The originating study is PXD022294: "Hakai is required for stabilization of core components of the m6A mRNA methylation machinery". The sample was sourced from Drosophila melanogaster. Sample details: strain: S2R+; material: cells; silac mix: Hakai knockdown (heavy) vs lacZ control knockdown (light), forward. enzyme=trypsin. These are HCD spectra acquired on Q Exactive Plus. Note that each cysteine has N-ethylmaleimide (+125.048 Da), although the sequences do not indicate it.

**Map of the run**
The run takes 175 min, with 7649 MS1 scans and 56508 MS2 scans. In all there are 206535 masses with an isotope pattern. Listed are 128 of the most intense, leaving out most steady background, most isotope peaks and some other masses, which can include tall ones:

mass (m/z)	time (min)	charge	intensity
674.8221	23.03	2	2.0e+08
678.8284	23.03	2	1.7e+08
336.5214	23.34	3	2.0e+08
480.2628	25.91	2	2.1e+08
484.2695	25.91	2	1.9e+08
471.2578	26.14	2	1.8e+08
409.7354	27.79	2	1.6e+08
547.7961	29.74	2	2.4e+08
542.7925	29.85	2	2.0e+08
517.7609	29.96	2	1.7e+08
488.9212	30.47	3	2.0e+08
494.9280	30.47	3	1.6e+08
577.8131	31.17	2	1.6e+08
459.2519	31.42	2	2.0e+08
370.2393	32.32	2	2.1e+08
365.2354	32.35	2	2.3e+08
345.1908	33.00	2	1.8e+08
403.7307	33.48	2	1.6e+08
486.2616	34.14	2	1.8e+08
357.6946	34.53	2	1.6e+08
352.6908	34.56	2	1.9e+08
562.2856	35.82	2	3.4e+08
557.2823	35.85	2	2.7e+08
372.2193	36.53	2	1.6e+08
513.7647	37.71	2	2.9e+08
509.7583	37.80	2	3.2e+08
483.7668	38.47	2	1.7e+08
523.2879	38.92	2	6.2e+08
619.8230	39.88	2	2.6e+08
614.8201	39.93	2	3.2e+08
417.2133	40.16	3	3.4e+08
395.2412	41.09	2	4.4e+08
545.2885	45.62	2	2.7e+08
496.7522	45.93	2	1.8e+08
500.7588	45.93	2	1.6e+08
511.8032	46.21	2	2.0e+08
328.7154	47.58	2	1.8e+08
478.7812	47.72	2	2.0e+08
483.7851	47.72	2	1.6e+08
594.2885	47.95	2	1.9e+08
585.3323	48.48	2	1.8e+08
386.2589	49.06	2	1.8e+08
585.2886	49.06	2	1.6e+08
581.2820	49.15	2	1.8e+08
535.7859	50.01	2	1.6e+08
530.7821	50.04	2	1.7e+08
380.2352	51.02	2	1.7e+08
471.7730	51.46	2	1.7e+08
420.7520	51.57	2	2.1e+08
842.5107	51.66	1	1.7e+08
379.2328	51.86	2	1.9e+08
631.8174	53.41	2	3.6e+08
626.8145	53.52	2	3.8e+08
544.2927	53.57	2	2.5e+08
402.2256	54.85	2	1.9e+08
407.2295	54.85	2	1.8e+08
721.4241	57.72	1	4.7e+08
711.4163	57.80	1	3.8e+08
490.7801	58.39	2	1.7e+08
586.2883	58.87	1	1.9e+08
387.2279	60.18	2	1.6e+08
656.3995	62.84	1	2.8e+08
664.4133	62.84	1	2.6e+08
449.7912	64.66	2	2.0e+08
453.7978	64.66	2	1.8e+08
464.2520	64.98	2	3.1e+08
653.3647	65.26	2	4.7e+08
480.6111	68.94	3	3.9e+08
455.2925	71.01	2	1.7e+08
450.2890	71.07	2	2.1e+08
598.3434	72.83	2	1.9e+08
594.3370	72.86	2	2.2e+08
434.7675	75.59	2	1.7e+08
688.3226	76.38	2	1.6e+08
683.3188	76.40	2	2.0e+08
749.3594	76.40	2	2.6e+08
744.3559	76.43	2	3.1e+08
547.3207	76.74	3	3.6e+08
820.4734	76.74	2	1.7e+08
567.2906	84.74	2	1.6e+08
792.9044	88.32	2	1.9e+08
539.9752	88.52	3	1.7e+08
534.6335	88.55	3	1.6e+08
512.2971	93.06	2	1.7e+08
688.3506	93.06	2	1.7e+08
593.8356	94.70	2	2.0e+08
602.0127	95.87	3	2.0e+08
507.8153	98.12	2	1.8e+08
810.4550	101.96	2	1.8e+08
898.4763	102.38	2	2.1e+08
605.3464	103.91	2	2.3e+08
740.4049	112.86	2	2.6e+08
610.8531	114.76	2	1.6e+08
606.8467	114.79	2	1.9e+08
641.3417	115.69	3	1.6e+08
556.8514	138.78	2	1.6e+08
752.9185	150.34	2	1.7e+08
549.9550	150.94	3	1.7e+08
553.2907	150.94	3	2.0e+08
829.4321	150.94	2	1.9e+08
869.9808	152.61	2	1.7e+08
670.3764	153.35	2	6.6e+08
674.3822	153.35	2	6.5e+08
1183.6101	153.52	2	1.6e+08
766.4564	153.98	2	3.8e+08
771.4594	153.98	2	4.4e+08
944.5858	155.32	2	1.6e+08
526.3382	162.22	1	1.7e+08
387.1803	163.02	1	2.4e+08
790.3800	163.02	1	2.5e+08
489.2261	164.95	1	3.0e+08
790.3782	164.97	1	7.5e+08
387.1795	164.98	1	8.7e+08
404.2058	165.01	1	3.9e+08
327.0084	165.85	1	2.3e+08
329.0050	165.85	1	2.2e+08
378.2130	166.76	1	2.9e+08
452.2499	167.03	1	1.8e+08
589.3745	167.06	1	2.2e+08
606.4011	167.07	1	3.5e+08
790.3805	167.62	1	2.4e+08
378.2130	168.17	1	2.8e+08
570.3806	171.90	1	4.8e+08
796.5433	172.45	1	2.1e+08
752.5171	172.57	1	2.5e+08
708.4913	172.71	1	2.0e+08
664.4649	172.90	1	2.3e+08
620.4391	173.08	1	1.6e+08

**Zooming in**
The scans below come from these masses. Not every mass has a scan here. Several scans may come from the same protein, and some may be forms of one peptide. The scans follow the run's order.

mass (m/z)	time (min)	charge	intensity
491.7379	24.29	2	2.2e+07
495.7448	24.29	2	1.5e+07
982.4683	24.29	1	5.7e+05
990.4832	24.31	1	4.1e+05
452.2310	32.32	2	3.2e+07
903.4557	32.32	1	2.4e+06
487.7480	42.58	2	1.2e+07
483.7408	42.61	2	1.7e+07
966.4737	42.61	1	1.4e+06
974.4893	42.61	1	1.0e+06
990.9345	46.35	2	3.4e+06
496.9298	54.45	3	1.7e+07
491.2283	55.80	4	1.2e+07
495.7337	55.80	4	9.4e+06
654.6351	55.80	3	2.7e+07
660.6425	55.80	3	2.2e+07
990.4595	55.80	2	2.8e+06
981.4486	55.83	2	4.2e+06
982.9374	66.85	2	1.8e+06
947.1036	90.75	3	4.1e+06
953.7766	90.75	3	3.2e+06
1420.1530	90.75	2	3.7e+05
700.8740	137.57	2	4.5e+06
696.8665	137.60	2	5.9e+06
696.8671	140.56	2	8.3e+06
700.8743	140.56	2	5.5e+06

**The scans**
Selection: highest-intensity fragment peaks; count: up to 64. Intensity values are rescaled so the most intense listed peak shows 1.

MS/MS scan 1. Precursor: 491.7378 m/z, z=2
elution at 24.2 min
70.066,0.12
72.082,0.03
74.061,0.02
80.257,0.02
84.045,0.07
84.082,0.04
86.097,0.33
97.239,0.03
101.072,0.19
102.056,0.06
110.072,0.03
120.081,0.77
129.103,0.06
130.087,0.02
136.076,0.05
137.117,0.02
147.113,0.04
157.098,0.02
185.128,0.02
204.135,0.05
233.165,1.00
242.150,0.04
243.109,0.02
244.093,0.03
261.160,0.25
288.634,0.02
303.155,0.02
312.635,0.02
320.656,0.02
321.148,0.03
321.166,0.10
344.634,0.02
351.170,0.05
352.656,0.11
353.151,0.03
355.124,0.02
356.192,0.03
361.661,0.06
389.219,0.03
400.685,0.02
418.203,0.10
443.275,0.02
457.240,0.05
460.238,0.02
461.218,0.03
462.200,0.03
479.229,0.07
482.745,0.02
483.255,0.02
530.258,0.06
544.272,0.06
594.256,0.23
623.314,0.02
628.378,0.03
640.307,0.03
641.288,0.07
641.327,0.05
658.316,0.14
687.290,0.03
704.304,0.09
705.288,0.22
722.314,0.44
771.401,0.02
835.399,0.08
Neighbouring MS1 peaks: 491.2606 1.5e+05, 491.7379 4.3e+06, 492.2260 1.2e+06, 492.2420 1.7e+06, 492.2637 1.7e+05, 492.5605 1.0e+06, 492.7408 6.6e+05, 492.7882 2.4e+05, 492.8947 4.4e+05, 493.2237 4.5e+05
Putative peptide: FLQDQM(ox)GK
Confidence in the match: 99%
Protein: Nuclear pore complex protein Nup50 (Nup50, Q7K0D8)
Fragment matches:
m/z 84.045: Q-17 immonium
m/z 84.082: K-17 immonium
m/z 86.097: L/I immonium
m/z 101.072: Q immonium
m/z 120.081: F immonium
m/z 129.103: y(1)-18
m/z 130.087: y(1)-17
m/z 147.113: y(1)
m/z 204.135: y(2)
m/z 233.165: a(2)
m/z 242.150: LQ internal
m/z 244.093: QD internal
m/z 261.160: b(2)
m/z 351.170: y(3)
m/z 352.656: y(6)-18^2+
m/z 353.151: y(6)-17^2+
m/z 361.661: y(6)^2+
m/z 389.219: b(3)
m/z 418.203: y(7)^2+
m/z 461.218: y(4)-18
m/z 462.200: y(4)-17
m/z 479.229: y(4)
m/z 530.258: y(5)-64
m/z 594.256: y(5)
m/z 658.316: y(6)-64
m/z 704.304: y(6)-18
m/z 705.288: y(6)-17
m/z 722.314: y(6)
m/z 771.401: y(7)-64
m/z 835.399: y(7)

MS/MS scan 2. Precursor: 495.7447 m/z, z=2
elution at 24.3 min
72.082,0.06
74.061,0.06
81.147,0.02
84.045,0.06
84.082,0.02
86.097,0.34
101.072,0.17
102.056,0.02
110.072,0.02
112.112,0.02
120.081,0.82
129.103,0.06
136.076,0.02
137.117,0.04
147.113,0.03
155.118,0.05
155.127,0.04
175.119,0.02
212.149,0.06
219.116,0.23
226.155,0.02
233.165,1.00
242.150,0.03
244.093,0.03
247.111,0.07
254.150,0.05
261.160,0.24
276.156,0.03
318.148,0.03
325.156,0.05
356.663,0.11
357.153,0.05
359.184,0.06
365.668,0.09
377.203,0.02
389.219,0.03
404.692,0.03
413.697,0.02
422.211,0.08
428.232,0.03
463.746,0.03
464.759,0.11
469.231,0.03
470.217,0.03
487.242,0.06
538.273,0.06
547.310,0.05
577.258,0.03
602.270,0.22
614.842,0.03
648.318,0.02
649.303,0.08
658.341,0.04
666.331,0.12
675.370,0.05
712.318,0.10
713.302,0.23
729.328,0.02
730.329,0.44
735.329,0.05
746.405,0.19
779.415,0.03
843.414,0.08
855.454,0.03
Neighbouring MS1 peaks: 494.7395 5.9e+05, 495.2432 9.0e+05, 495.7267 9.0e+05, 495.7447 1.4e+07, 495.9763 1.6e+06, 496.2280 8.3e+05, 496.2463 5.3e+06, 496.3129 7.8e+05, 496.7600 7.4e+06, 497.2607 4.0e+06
Against scan 1, this peptide measures about 8.01 Da heavier. Recurring here: that scan's b(2) and b(3). Shifted by that mass: that scan's y(1) to 155.127, y(2) to 212.149, y(3) to 359.184, y(4) to 487.242, y(5) to 602.270.
Putative peptide: FLQDQM(ox)GK(+8)
Confidence in the match: 99%
Protein: Nuclear pore complex protein Nup50 (Nup50, Q7K0D8)
Fragment matches:
m/z 84.045: Q-17 immonium
m/z 86.097: L/I immonium
m/z 101.072: Q immonium
m/z 120.081: F immonium
m/z 137.117: y(1)-18
m/z 155.127: y(1)
m/z 212.149: y(2)
m/z 233.165: a(2)
m/z 242.150: LQ internal
m/z 244.093: QD internal
m/z 261.160: b(2)
m/z 356.663: y(6)-18^2+
m/z 357.153: y(6)-17^2+
m/z 359.184: y(3)
m/z 365.668: y(6)^2+
m/z 389.219: b(3)
m/z 413.697: y(7)-17^2+
m/z 422.211: y(7)^2+
m/z 463.746: p-64^2+
m/z 469.231: y(4)-18
m/z 470.217: y(4)-17
m/z 487.242: y(4)
m/z 538.273: y(5)-64
m/z 602.270: y(5)
m/z 666.331: y(6)-64
m/z 712.318: y(6)-18
m/z 713.302: y(6)-17
m/z 730.329: y(6)
m/z 779.415: y(7)-64
m/z 843.414: y(7)

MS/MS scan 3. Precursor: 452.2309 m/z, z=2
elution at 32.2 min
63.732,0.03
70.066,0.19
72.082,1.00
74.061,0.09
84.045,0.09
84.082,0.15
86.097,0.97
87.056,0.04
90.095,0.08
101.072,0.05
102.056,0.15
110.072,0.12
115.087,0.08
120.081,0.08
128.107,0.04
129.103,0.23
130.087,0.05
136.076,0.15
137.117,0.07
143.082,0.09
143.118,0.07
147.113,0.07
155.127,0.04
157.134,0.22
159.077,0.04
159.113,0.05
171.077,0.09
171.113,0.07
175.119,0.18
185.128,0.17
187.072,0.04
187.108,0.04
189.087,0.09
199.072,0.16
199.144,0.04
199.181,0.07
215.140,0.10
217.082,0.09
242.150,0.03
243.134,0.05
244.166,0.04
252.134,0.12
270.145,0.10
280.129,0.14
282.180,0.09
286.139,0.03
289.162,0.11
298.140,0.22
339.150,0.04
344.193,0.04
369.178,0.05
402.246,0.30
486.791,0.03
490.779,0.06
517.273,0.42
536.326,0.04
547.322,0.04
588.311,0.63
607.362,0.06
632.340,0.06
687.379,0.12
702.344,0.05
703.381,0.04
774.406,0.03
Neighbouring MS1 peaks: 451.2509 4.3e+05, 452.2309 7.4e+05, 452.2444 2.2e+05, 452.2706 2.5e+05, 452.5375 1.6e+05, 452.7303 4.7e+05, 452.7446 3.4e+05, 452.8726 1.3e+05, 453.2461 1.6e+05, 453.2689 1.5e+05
Putative peptide: ESVADLNR
Confidence in the match: 99%
Protein: Nuclear pore complex protein Nup50 (Nup50, Q7K0D8)
Fragment matches:
m/z 72.082: V immonium
m/z 84.045: E-18 immonium
m/z 86.097: L/I immonium
m/z 87.056: N immonium
m/z 102.056: a(1)
m/z 143.118: VA-28 internal
m/z 159.077: AD-28 internal
m/z 159.113: SV-28 internal
m/z 171.113: VA internal
m/z 175.119: y(1)
m/z 187.072: AD internal
m/z 187.108: SV internal
m/z 189.087: a(2)
m/z 199.072: b(2)-18
m/z 217.082: b(2)
m/z 286.139: VAD internal
m/z 289.162: y(2)
m/z 298.140: b(3)-18
m/z 344.193: y(6)^2+
m/z 369.178: b(4)-18
m/z 402.246: y(3)
m/z 517.273: y(4)
m/z 588.311: y(5)
m/z 687.379: y(6)
m/z 774.406: y(7)

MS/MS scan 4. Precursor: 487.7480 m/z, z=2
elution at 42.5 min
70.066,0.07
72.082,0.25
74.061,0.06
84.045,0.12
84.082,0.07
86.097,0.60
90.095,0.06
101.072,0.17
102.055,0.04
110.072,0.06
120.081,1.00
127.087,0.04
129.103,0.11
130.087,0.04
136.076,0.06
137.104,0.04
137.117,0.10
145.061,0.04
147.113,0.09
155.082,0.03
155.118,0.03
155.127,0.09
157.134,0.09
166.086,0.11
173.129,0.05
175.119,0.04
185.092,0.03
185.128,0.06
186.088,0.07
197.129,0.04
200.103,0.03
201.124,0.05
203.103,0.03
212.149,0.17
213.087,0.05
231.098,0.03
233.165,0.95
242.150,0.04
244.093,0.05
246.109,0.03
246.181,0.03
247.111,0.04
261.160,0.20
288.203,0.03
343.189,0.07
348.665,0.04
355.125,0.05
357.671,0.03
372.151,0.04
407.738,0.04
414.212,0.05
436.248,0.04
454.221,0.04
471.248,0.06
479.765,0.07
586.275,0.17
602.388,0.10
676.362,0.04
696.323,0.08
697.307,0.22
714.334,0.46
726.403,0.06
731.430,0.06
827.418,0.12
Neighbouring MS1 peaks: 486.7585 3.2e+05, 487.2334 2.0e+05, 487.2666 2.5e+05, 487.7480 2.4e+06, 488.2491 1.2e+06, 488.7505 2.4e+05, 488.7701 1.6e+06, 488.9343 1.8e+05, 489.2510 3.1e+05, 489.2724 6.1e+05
Compared with scan 2, the neutral mass is about 15.99 Da lighter. The peaks in common include scan 2's b(2), y(1) and y(2). Moved by the same mass, divided by the ion's charge: scan 2's y(3) to 343.189, y(4) to 471.248, y(5) to 586.275, y(6) to 714.334, y(6)^2+ to 357.671.
Putative peptide: FLQDQMGK(+8)
Confidence in the match: 99%
Protein: Nuclear pore complex protein Nup50 (Nup50, Q7K0D8)
Fragment matches:
m/z 84.045: Q-17 immonium
m/z 86.097: L/I immonium
m/z 101.072: Q immonium
m/z 120.081: F immonium
m/z 137.117: y(1)-18
m/z 155.127: y(1)
m/z 212.149: y(2)
m/z 233.165: a(2)
m/z 242.150: LQ internal
m/z 244.093: QD internal
m/z 261.160: b(2)
m/z 343.189: y(3)
m/z 348.665: y(6)-18^2+
m/z 357.671: y(6)^2+
m/z 372.151: QDQ internal
m/z 414.212: y(7)^2+
m/z 454.221: y(4)-17
m/z 471.248: y(4)
m/z 586.275: y(5)
m/z 696.323: y(6)-18
m/z 697.307: y(6)-17
m/z 714.334: y(6)
m/z 827.418: y(7)

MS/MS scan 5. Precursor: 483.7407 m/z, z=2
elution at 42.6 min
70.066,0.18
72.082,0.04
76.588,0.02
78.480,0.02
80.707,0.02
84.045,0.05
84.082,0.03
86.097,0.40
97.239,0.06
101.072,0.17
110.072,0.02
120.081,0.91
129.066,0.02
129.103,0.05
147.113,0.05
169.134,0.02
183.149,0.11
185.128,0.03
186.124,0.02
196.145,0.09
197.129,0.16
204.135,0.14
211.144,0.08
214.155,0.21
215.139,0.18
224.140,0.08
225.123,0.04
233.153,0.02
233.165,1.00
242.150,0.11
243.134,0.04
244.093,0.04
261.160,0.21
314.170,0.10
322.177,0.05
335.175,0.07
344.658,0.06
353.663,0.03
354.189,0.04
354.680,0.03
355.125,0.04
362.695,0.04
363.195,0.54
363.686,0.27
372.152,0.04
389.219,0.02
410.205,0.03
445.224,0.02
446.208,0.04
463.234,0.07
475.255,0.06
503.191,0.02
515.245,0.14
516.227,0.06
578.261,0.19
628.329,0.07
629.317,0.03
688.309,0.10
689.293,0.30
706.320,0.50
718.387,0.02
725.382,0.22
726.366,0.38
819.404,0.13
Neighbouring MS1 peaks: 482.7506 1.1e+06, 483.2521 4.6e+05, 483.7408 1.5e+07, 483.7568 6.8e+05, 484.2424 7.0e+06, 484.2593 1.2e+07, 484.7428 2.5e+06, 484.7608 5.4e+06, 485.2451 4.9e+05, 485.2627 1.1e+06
Against scan 4, the neutral mass is about 8.01 Da lighter. Recurring here: scan 4's b(2). Shifted by that mass: scan 4's y(1) to 147.113, y(2) to 204.135, y(3) to 335.175, y(4) to 463.234, y(5) to 578.261.
Putative peptide: FLQDQMGK
Confidence in the match: 99%
Protein: Nuclear pore complex protein Nup50 (Nup50, Q7K0D8)
Fragment matches:
m/z 84.045: Q-17 immonium
m/z 84.082: K-17 immonium
m/z 86.097: L/I immonium
m/z 101.072: Q immonium
m/z 120.081: F immonium
m/z 129.103: y(1)-18
m/z 147.113: y(1)
m/z 186.124: y(2)-18
m/z 204.135: y(2)
m/z 214.155: LQ-28 internal
m/z 233.165: a(2)
m/z 242.150: LQ internal
m/z 244.093: QD internal
m/z 261.160: b(2)
m/z 335.175: y(3)
m/z 344.658: y(6)-18^2+
m/z 353.663: y(6)^2+
m/z 372.152: QDQ internal
m/z 389.219: b(3)
m/z 410.205: y(7)^2+
m/z 445.224: y(4)-18
m/z 446.208: y(4)-17
m/z 463.234: y(4)
m/z 503.191: QDQM internal
m/z 578.261: y(5)
m/z 688.309: y(6)-18
m/z 689.293: y(6)-17
m/z 706.320: y(6)
m/z 819.404: y(7)

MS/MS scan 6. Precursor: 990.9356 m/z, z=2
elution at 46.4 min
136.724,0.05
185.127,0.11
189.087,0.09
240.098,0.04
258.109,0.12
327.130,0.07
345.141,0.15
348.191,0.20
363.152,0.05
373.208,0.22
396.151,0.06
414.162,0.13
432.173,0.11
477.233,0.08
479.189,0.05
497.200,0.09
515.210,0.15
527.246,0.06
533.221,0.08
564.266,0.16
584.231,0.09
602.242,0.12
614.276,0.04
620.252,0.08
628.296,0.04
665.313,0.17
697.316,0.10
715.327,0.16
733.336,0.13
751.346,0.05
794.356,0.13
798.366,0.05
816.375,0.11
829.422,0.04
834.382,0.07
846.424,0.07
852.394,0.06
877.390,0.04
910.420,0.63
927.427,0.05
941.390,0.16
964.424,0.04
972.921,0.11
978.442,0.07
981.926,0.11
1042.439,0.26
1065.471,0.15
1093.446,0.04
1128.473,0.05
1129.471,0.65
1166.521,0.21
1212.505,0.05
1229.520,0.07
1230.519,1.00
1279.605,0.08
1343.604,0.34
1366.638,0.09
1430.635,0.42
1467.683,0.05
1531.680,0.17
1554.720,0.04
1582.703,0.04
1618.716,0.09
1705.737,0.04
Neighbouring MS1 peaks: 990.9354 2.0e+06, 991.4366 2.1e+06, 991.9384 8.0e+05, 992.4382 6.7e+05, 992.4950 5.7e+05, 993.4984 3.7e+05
Putative peptide: TSSSSTSLTSTM(ox)ETSEYR(+10)
Confidence in the match: 99%
Protein: Nuclear pore complex protein Nup50 (Nup50, Q7K0D8)
Fragment matches:
m/z 185.127: y(1)
m/z 189.087: b(2)
m/z 258.109: b(3)-18
m/z 345.141: b(4)-18
m/z 348.191: y(2)
m/z 363.152: b(4)
m/z 432.173: b(5)-18
m/z 477.233: y(3)
m/z 533.221: b(6)-18
m/z 564.266: y(4)
m/z 620.252: b(7)-18
m/z 665.313: y(5)
m/z 733.336: b(8)-18
m/z 751.346: b(8)
m/z 794.356: y(6)
m/z 834.382: b(9)-18
m/z 852.394: b(9)
m/z 877.390: y(7)-64
m/z 941.390: y(7)
m/z 978.442: y(8)-64
m/z 981.926: p-18^2+
m/z 1042.439: y(8)
m/z 1065.471: y(9)-64
m/z 1129.471: y(9)
m/z 1166.521: y(10)-64
m/z 1212.505: y(10)-18
m/z 1230.519: y(10)
m/z 1279.605: y(11)-64
m/z 1343.604: y(11)
m/z 1366.638: y(12)-64
m/z 1430.635: y(12)
m/z 1467.683: y(13)-64
m/z 1531.680: y(13)
m/z 1554.720: y(14)-64
m/z 1618.716: y(14)
m/z 1705.737: y(15)

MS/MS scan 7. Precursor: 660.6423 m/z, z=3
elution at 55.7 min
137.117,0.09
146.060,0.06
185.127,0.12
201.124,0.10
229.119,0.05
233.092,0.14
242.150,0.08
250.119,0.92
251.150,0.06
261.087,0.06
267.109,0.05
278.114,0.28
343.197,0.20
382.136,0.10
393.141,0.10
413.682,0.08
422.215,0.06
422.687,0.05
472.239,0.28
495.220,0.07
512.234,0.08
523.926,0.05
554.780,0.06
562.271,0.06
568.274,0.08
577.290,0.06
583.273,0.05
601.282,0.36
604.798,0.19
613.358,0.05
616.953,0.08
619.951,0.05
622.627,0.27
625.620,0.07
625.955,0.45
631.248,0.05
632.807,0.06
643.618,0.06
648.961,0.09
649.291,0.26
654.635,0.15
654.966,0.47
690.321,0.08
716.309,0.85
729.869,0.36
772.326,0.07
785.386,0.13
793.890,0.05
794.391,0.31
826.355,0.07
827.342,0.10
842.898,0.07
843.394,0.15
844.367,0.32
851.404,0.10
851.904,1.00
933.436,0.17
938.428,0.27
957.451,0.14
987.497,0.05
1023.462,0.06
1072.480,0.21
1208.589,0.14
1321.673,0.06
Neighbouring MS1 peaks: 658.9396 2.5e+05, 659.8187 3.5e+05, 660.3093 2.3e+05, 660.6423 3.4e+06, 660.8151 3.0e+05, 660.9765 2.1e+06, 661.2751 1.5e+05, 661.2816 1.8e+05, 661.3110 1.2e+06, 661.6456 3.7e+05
Putative peptide: NYDEHLK(+8)DLQDEESAR(+10)
Confidence in the match: 99%
Protein: Nuclear pore complex protein Nup50 (Nup50, Q7K0D8)
Fragment matches:
m/z 185.127: y(1)
m/z 201.124: DL-28 internal
m/z 229.119: DL internal
m/z 242.150: LQ internal
m/z 250.119: a(2)
m/z 251.150: HL internal
m/z 261.087: b(2)-17
m/z 267.109: EH internal
m/z 278.114: b(2)
m/z 343.197: y(3)
m/z 382.136: DEH internal
m/z 393.141: b(3)
m/z 413.682: y(7)-18^2+
m/z 422.687: y(7)^2+
m/z 472.239: y(4)
m/z 495.220: DEHL internal
m/z 512.234: b(8)^2+
m/z 568.274: y(14)^3+
m/z 583.273: y(5)-18
m/z 601.282: y(5)
m/z 604.798: y(10)^2+
m/z 622.627: y(15)^3+
m/z 632.807: b(10)^2+
m/z 654.635: p-18^3+
m/z 654.966: p-17^3+
m/z 690.321: b(11)^2+
m/z 716.309: y(6)
m/z 729.869: y(12)^2+
m/z 772.326: b(6)
m/z 785.386: y(13)-18^2+
m/z 794.391: y(13)^2+
m/z 826.355: y(7)-18
m/z 827.342: y(7)-17
m/z 842.898: y(14)-18^2+
m/z 843.394: y(14)-17^2+
m/z 844.367: y(7)
m/z 851.904: y(14)^2+
m/z 933.436: y(15)^2+
m/z 957.451: y(8)
m/z 1023.462: b(8)
m/z 1072.480: y(9)
m/z 1208.589: y(10)
m/z 1321.673: y(11)

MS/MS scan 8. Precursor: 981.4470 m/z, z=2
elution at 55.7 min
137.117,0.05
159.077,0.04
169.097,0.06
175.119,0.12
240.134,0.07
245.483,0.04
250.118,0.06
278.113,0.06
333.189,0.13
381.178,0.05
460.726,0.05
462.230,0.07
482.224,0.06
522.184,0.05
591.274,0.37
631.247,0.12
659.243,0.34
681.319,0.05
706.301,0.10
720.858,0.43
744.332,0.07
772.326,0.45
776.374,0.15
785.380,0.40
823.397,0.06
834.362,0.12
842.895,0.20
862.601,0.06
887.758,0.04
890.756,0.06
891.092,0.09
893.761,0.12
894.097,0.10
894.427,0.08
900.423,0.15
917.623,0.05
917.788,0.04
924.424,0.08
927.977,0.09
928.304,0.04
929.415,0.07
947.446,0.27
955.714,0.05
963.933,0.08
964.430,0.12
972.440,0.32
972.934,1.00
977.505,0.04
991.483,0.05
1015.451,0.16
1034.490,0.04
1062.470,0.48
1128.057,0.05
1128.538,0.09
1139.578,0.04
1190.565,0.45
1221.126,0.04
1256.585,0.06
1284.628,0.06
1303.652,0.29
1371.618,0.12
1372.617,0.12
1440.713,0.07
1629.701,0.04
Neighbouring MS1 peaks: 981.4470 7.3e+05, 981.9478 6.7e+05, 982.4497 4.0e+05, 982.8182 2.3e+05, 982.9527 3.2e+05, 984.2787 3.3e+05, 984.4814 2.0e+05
Against scan 7, the neutral mass is about 18.03 Da lighter. Shared peaks include that scan's b(2) and b(6). Moved by the same mass, divided by the ion's charge: that scan's y(10) to 1190.565, y(11) to 1303.652, y(12)^2+ to 720.858, y(13)^2+ to 785.380, y(14)^2+ to 842.895.
Putative peptide: NYDEHLKDLQDEESAR
Confidence in the match: 99%
Protein: Nuclear pore complex protein Nup50 (Nup50, Q7K0D8)
Fragment matches:
m/z 159.077: SA internal
m/z 175.119: y(1)
m/z 250.118: a(2)
m/z 278.113: b(2)
m/z 333.189: y(3)
m/z 462.230: y(4)
m/z 522.184: b(4)
m/z 591.274: y(5)
m/z 631.247: a(5)
m/z 659.243: b(5)
m/z 706.301: y(6)
m/z 720.858: y(12)^2+
m/z 744.332: a(6)
m/z 772.326: b(6)
m/z 776.374: y(13)-18^2+
m/z 785.380: y(13)^2+
m/z 834.362: y(7)
m/z 842.895: y(14)^2+
m/z 900.423: b(7)
m/z 924.424: y(15)^2+
m/z 947.446: y(8)
m/z 972.440: p-18^2+
m/z 972.934: p-17^2+
m/z 1015.451: b(8)
m/z 1062.470: y(9)
m/z 1128.538: b(9)
m/z 1190.565: y(10)
m/z 1256.585: b(10)
m/z 1303.652: y(11)
m/z 1371.618: b(11)
m/z 1372.617: b(11) isotope
m/z 1440.713: y(12)
m/z 1629.701: b(13)

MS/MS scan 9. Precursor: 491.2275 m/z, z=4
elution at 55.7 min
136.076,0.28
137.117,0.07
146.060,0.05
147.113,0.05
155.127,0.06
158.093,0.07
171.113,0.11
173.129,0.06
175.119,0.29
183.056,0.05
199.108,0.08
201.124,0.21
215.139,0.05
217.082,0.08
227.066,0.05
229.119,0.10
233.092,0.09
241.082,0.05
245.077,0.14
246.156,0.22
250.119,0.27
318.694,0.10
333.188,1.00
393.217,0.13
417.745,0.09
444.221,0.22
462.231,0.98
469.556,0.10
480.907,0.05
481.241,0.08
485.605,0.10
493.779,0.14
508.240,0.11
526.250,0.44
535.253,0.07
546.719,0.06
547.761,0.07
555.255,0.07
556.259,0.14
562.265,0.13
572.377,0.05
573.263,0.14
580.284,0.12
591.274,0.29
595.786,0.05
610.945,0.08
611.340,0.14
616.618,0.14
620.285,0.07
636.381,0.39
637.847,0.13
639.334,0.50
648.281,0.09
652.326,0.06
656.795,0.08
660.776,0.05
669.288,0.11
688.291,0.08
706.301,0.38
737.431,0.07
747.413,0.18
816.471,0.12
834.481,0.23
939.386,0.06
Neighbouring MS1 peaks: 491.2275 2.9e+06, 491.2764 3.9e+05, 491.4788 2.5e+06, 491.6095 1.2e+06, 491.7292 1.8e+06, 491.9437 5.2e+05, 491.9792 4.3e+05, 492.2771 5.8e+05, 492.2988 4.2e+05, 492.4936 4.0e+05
The same neutral mass as scan 8, in a different charge state and at about the same time. Shared peaks include that scan's y(1), y(3), y(4), y(5) and y(6).
Putative peptide: NYDEHLKDLQDEESAR
Confidence in the match: 99%
Protein: Nuclear pore complex protein Nup50 (Nup50, Q7K0D8)
Fragment matches:
m/z 136.076: Y immonium
m/z 158.093: y(1)-17
m/z 175.119: y(1)
m/z 201.124: DL-28 internal
m/z 217.082: ES internal
m/z 227.066: DE-18 internal
m/z 229.119: DL internal
m/z 245.077: DE internal
m/z 246.156: y(2)
m/z 250.119: a(2)
m/z 333.188: y(3)
m/z 444.221: y(4)-18
m/z 462.231: y(4)
m/z 480.907: y(12)^3+
m/z 481.241: y(12)^3+ isotope
m/z 556.259: b(9)-17^2+
m/z 562.265: y(14)^3+
m/z 573.263: y(5)-18
m/z 591.274: y(5)
m/z 595.786: y(10)^2+
m/z 616.618: y(15)^3+
m/z 620.285: b(10)-17^2+
m/z 652.326: y(11)^2+
m/z 688.291: y(6)-18
m/z 706.301: y(6)

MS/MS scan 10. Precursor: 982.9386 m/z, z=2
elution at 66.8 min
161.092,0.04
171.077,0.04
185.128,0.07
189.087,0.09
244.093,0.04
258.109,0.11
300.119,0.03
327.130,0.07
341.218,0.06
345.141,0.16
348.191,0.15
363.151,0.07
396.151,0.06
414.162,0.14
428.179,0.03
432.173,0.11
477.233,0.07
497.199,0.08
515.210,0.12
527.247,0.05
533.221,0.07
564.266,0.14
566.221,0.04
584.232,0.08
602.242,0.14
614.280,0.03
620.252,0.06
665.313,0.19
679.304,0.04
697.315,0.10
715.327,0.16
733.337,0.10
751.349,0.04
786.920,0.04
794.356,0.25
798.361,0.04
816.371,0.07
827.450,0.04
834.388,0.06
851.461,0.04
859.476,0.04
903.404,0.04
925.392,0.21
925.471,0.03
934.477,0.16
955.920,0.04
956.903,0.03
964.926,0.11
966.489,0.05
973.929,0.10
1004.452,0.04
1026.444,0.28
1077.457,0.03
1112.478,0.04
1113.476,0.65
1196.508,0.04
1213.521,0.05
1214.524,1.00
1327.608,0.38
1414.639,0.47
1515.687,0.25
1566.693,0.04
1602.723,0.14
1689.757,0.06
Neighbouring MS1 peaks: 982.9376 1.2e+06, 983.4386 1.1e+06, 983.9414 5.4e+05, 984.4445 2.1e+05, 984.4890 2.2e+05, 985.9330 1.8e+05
Compared with scan 6, this peptide measures about 15.99 Da lighter. Recurring here: scan 6's b(4), b(8), y(1), y(2), y(3), y(4), y(5) and y(6). Shifted by that mass: scan 6's y(7) to 925.392, y(8) to 1026.444, y(9) to 1113.476, y(10) to 1214.524, y(11) to 1327.608.
Putative peptide: TSSSSTSLTSTMETSEYR(+10)
Confidence in the match: 99%
Protein: Nuclear pore complex protein Nup50 (Nup50, Q7K0D8)
Fragment matches:
m/z 161.092: a(2)
m/z 171.077: b(2)-18
m/z 185.128: y(1)
m/z 189.087: b(2)
m/z 258.109: b(3)-18
m/z 345.141: b(4)-18
m/z 348.191: y(2)
m/z 363.151: b(4)
m/z 432.173: b(5)-18
m/z 477.233: y(3)
m/z 533.221: b(6)-18
m/z 564.266: y(4)
m/z 620.252: b(7)-18
m/z 665.313: y(5)
m/z 733.337: b(8)-18
m/z 751.349: b(8)
m/z 794.356: y(6)
m/z 834.388: b(9)-18
m/z 925.392: y(7)
m/z 973.929: p-18^2+
m/z 1026.444: y(8)
m/z 1113.476: y(9)
m/z 1196.508: y(10)-18
m/z 1214.524: y(10)
m/z 1327.608: y(11)
m/z 1414.639: y(12)
m/z 1515.687: y(13)
m/z 1602.723: y(14)
m/z 1689.757: y(15)

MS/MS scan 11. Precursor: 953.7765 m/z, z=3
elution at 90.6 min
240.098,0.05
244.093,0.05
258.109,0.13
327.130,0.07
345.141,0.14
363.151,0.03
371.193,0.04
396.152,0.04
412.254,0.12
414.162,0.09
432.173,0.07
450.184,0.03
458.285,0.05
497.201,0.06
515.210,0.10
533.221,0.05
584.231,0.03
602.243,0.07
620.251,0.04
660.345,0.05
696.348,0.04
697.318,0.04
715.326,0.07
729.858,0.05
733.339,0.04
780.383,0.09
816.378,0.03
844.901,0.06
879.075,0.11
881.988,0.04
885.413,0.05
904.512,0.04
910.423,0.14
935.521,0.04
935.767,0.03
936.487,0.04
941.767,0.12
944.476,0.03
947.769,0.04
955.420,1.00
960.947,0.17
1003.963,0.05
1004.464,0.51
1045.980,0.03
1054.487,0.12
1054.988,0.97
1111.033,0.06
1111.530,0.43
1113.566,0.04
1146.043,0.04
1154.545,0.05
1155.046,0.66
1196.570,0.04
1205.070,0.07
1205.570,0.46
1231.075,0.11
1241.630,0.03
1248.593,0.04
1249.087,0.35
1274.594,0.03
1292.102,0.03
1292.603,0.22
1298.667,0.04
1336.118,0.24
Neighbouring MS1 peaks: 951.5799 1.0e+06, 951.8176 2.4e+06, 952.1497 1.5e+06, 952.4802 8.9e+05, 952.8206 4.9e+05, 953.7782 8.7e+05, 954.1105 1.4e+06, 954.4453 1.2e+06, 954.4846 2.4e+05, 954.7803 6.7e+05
Putative peptide: TSSSSTSLTSTMETSEYR(+10)ESVADLNR(+10)
Confidence in the match: 99%
Protein: Nuclear pore complex protein Nup50 (Nup50, Q7K0D8)
Fragment matches:
m/z 258.109: b(3)-18
m/z 345.141: b(4)-18
m/z 363.151: b(4)
m/z 412.254: y(3)
m/z 432.173: b(5)-18
m/z 450.184: b(5)
m/z 533.221: b(6)-18
m/z 620.251: b(7)-18
m/z 729.858: y(12)^2+
m/z 733.339: b(8)-18
m/z 780.383: y(13)^2+
m/z 844.901: y(14)^2+
m/z 910.423: y(15)^2+
m/z 947.769: p-18^3+
m/z 960.947: y(16)^2+
m/z 1004.464: y(17)^2+
m/z 1045.980: y(18)-18^2+
m/z 1054.988: y(18)^2+
m/z 1111.530: y(19)^2+
m/z 1146.043: y(20)-18^2+
m/z 1155.046: y(20)^2+
m/z 1196.570: y(21)-18^2+
m/z 1205.570: y(21)^2+
m/z 1249.087: y(22)^2+
m/z 1292.603: y(23)^2+
m/z 1336.118: y(24)^2+

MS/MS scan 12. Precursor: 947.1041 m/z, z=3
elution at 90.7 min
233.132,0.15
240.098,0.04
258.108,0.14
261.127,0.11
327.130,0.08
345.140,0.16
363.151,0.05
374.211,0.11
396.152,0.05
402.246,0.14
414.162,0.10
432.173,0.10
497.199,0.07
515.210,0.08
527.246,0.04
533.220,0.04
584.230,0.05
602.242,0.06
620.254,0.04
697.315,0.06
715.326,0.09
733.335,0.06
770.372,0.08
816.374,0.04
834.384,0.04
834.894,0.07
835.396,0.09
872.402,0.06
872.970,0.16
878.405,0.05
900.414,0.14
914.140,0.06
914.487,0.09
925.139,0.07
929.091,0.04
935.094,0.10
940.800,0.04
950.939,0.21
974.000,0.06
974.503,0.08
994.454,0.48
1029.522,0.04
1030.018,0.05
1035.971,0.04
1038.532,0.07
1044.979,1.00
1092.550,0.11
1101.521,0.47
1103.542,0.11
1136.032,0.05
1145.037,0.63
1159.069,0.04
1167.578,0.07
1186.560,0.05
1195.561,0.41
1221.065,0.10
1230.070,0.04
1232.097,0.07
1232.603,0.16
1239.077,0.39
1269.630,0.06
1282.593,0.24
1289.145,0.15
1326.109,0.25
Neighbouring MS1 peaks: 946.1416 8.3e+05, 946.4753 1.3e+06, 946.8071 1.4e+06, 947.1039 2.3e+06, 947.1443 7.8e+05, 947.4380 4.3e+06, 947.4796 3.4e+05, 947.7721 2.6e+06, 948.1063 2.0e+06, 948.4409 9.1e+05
Compared with scan 11, this peptide measures about 20.02 Da lighter. Recurring here: scan 11's b(4). Moved by the same mass, divided by the ion's charge: scan 11's y(13)^2+ to 770.372, y(14)^2+ to 834.894, y(15)^2+ to 900.414, y(16)^2+ to 950.939, y(17)^2+ to 994.454.
Putative peptide: TSSSSTSLTSTMETSEYRESVADLNR
Confidence in the match: 99%
Protein: Nuclear pore complex protein Nup50 (Nup50, Q7K0D8)
Fragment matches:
m/z 258.108: b(3)-18
m/z 345.140: b(4)-18
m/z 363.151: b(4)
m/z 402.246: y(3)
m/z 432.173: b(5)-18
m/z 533.220: b(6)-18
m/z 620.254: b(7)-18
m/z 733.335: b(8)-18
m/z 770.372: y(13)^2+
m/z 834.384: b(9)-18
m/z 834.894: y(14)^2+
m/z 835.396: y(14)^2+ isotope
m/z 900.414: y(15)^2+
m/z 950.939: y(16)^2+
m/z 994.454: y(17)^2+
m/z 1035.971: y(18)-18^2+
m/z 1044.979: y(18)^2+
m/z 1101.521: y(19)^2+
m/z 1136.032: y(20)-18^2+
m/z 1145.037: y(20)^2+
m/z 1186.560: y(21)-18^2+
m/z 1195.561: y(21)^2+
m/z 1230.070: y(22)-18^2+
m/z 1239.077: y(22)^2+
m/z 1282.593: y(23)^2+
m/z 1326.109: y(24)^2+

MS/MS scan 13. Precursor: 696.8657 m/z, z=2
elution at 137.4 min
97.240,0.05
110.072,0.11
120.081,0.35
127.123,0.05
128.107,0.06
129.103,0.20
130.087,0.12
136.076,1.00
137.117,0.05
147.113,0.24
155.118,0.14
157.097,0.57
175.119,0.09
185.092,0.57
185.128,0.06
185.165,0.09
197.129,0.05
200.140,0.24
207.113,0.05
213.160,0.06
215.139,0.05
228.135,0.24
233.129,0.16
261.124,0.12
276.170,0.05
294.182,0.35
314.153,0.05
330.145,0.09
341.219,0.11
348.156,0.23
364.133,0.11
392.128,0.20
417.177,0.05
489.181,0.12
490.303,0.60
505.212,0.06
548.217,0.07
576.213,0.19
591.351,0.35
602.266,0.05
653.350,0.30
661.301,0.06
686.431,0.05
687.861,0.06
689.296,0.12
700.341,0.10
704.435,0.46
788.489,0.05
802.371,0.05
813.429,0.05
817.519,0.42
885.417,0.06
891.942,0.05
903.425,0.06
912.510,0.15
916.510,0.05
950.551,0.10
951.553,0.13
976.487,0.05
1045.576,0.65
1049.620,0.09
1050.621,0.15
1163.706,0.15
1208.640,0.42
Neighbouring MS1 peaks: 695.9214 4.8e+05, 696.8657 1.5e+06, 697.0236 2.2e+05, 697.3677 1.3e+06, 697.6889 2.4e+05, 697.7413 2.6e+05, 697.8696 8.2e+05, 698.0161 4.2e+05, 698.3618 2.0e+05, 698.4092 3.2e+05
Putative peptide: SPYCILTPVFK
Confidence in the match: 99%
Protein: Nuclear pore complex protein Nup50 (Nup50, Q7K0D8)
Fragment matches:
m/z 120.081: F immonium
m/z 129.103: y(1)-18
m/z 130.087: y(1)-17
m/z 136.076: Y immonium
m/z 147.113: y(1)
m/z 157.097: a(2)
m/z 185.092: b(2)
m/z 197.129: PV internal
m/z 215.139: LT internal
m/z 233.129: PY-28 internal
m/z 261.124: PY internal
m/z 276.170: y(2)-18
m/z 294.182: y(2)
m/z 330.145: b(3)-18
m/z 348.156: b(3)
m/z 364.133: YC-28 internal
m/z 392.128: YC internal
m/z 489.181: PYC internal
m/z 490.303: y(4)
m/z 505.212: YCI internal
m/z 548.217: a(4)
m/z 576.213: b(4)
m/z 591.351: y(5)
m/z 602.266: PYCI internal
m/z 653.350: y(10)^2+
m/z 661.301: a(5)
m/z 686.431: y(6)-18
m/z 687.861: p-18^2+
m/z 689.296: b(5)
m/z 704.435: y(6)
m/z 817.519: y(7)
m/z 885.417: b(7)-18
m/z 903.425: b(7)
m/z 1045.576: y(8)
m/z 1208.640: y(9)

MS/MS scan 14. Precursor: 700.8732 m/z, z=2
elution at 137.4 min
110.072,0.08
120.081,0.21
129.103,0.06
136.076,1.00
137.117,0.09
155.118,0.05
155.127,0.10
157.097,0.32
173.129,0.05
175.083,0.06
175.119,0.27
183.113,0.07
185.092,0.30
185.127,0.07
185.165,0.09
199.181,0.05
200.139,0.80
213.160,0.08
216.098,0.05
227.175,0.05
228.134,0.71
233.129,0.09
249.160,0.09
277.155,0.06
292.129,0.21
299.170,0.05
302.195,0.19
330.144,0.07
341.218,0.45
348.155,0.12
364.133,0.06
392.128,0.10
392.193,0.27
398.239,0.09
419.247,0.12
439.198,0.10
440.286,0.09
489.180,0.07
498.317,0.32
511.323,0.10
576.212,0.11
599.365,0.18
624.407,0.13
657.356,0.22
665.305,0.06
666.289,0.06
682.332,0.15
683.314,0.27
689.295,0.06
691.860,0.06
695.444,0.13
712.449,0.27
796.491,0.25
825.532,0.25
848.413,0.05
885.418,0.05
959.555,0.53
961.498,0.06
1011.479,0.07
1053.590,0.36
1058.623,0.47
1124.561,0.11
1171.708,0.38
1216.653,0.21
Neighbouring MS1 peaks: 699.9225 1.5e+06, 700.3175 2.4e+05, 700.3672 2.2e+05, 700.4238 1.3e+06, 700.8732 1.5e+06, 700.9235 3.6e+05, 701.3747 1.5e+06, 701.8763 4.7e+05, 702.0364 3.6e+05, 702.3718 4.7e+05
Relative to scan 13, the neutral mass is about 8.02 Da heavier. The peaks in common include that scan's b(2), b(3), b(4) and b(5). Shifted by that mass: that scan's y(1) to 155.127, y(2) to 302.195, y(4) to 498.317, y(5) to 599.365, y(6) to 712.449.
Putative peptide: SPYCILTPVFK(+8)
Confidence in the match: 99%
Protein: Nuclear pore complex protein Nup50 (Nup50, Q7K0D8)
Fragment matches:
m/z 120.081: F immonium
m/z 136.076: Y immonium
m/z 137.117: y(1)-18
m/z 155.127: y(1)
m/z 157.097: a(2)
m/z 185.092: b(2)
m/z 302.195: y(2)
m/z 330.144: b(3)-18
m/z 348.155: b(3)
m/z 489.180: PYC internal
m/z 498.317: y(4)
m/z 576.212: b(4)
m/z 599.365: y(5)
m/z 657.356: y(10)^2+
m/z 689.295: b(5)
m/z 691.860: p-18^2+
m/z 712.449: y(6)
m/z 825.532: y(7)
m/z 885.418: b(7)-18
m/z 1053.590: y(8)
m/z 1216.653: y(9)

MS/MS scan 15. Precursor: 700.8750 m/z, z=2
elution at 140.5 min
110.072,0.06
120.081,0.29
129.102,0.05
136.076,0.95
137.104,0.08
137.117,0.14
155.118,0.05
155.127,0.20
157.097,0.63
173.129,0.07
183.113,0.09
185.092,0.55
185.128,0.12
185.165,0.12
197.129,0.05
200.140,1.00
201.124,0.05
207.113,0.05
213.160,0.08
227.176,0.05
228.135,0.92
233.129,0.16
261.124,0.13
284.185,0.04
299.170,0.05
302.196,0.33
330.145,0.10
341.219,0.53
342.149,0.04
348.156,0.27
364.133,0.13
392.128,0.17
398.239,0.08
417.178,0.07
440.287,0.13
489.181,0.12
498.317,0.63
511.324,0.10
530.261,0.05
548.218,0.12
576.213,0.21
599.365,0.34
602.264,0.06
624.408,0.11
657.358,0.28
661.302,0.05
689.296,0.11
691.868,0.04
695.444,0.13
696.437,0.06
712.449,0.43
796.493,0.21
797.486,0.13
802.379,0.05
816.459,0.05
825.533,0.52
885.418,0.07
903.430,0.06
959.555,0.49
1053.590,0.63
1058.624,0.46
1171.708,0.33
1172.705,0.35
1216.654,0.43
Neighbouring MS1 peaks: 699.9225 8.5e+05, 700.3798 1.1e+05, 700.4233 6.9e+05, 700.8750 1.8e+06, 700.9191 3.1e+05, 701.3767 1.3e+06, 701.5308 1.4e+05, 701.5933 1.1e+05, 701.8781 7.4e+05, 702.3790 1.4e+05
Same precursor as scan 14, but 3 min later. Shared peaks include scan 14's y(2), y(4), y(5), y(6), y(7), y(8), y(9) and y(10)^2+.
Putative peptide: SPYCILTPVFK(+8)
Confidence in the match: 99%
Protein: Nuclear pore complex protein Nup50 (Nup50, Q7K0D8)
Fragment matches:
m/z 120.081: F immonium
m/z 136.076: Y immonium
m/z 137.117: y(1)-18
m/z 155.127: y(1)
m/z 157.097: a(2)
m/z 185.092: b(2)
m/z 197.129: PV internal
m/z 227.176: IL internal
m/z 233.129: PY-28 internal
m/z 261.124: PY internal
m/z 284.185: y(2)-18
m/z 302.196: y(2)
m/z 330.145: b(3)-18
m/z 342.149: CI internal
m/z 348.156: b(3)
m/z 364.133: YC-28 internal
m/z 392.128: YC internal
m/z 489.181: PYC internal
m/z 498.317: y(4)
m/z 548.218: a(4)
m/z 576.213: b(4)
m/z 599.365: y(5)
m/z 602.264: PYCI internal
m/z 657.358: y(10)^2+
m/z 661.302: a(5)
m/z 689.296: b(5)
m/z 691.868: p-18^2+
m/z 712.449: y(6)
m/z 802.379: b(6)
m/z 825.533: y(7)
m/z 885.418: b(7)-18
m/z 903.430: b(7)
m/z 1053.590: y(8)
m/z 1216.654: y(9)

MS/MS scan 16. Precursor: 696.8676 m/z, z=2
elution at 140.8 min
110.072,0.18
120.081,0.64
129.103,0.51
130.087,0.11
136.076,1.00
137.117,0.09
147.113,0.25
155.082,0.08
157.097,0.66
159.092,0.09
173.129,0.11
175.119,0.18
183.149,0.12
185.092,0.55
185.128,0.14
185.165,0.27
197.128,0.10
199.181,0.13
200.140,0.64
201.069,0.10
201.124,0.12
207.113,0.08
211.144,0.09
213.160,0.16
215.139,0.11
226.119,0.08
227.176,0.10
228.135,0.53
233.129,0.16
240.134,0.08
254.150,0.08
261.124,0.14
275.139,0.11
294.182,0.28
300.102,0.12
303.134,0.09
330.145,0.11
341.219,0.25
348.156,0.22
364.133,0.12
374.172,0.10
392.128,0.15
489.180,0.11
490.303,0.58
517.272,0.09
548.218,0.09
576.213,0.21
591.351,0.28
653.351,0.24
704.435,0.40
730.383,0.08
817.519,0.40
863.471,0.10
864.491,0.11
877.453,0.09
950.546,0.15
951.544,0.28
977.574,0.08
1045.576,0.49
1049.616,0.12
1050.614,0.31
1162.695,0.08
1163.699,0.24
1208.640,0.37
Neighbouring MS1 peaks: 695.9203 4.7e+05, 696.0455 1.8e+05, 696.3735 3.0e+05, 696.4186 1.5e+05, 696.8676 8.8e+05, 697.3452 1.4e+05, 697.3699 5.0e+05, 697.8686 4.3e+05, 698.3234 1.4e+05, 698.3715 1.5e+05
Same precursor as scan 13, but 3 min later. The peaks in common include scan 13's y(2), y(4), y(5), y(6), y(7), y(8), y(9) and y(10)^2+.
Putative peptide: SPYCILTPVFK
Confidence in the match: 99%
Protein: Nuclear pore complex protein Nup50 (Nup50, Q7K0D8)
Fragment matches:
m/z 120.081: F immonium
m/z 129.103: y(1)-18
m/z 130.087: y(1)-17
m/z 136.076: Y immonium
m/z 147.113: y(1)
m/z 157.097: a(2)
m/z 185.092: b(2)
m/z 197.128: PV internal
m/z 199.181: IL-28 internal
m/z 215.139: LT internal
m/z 227.176: IL internal
m/z 233.129: PY-28 internal
m/z 261.124: PY internal
m/z 294.182: y(2)
m/z 330.145: b(3)-18
m/z 348.156: b(3)
m/z 364.133: YC-28 internal
m/z 392.128: YC internal
m/z 489.180: PYC internal
m/z 490.303: y(4)
m/z 548.218: a(4)
m/z 576.213: b(4)
m/z 591.351: y(5)
m/z 653.351: y(10)^2+
m/z 704.435: y(6)
m/z 817.519: y(7)
m/z 1045.576: y(8)
m/z 1208.640: y(9)

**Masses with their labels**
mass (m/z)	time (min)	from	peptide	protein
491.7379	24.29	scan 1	FLQDQM(ox)GK	Nup50
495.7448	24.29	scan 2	FLQDQM(ox)GK(+8)	Nup50
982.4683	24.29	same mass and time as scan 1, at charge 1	FLQDQM(ox)GK	Nup50
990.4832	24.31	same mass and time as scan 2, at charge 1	FLQDQM(ox)GK(+8)	Nup50
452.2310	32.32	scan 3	ESVADLNR	Nup50
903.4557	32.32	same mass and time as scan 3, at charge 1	ESVADLNR	Nup50
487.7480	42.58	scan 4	FLQDQMGK(+8)	Nup50
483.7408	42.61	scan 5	FLQDQMGK	Nup50
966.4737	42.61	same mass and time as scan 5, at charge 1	FLQDQMGK	Nup50
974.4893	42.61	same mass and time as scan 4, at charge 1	FLQDQMGK(+8)	Nup50
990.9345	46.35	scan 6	TSSSSTSLTSTM(ox)ETSEYR(+10)	Nup50
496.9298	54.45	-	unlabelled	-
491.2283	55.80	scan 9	NYDEHLKDLQDEESAR	Nup50
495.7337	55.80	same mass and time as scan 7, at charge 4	NYDEHLK(+8)DLQDEESAR(+10)	Nup50
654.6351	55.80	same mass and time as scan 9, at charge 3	NYDEHLKDLQDEESAR	Nup50
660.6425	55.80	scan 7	NYDEHLK(+8)DLQDEESAR(+10)	Nup50
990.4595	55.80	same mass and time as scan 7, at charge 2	NYDEHLK(+8)DLQDEESAR(+10)	Nup50
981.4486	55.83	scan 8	NYDEHLKDLQDEESAR	Nup50
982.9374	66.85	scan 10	TSSSSTSLTSTMETSEYR(+10)	Nup50
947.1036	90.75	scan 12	TSSSSTSLTSTMETSEYRESVADLNR	Nup50
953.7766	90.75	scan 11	TSSSSTSLTSTMETSEYR(+10)ESVADLNR(+10)	Nup50
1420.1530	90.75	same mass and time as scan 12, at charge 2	TSSSSTSLTSTMETSEYRESVADLNR	Nup50
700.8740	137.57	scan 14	SPYCILTPVFK(+8)	Nup50
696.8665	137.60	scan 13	SPYCILTPVFK	Nup50
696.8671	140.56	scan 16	SPYCILTPVFK	Nup50
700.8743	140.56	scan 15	SPYCILTPVFK(+8)	Nup50

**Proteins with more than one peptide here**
- Scans 1, 2, 3, 4, 5, 6, 7, 8, 9, 10, 11, 12, 13, 14, 15 and 16: 6 peptides of Nuclear pore complex protein Nup50 (Nup50, Q7K0D8). These scans cover residues 179-204 and 209-243 of its 564 residues.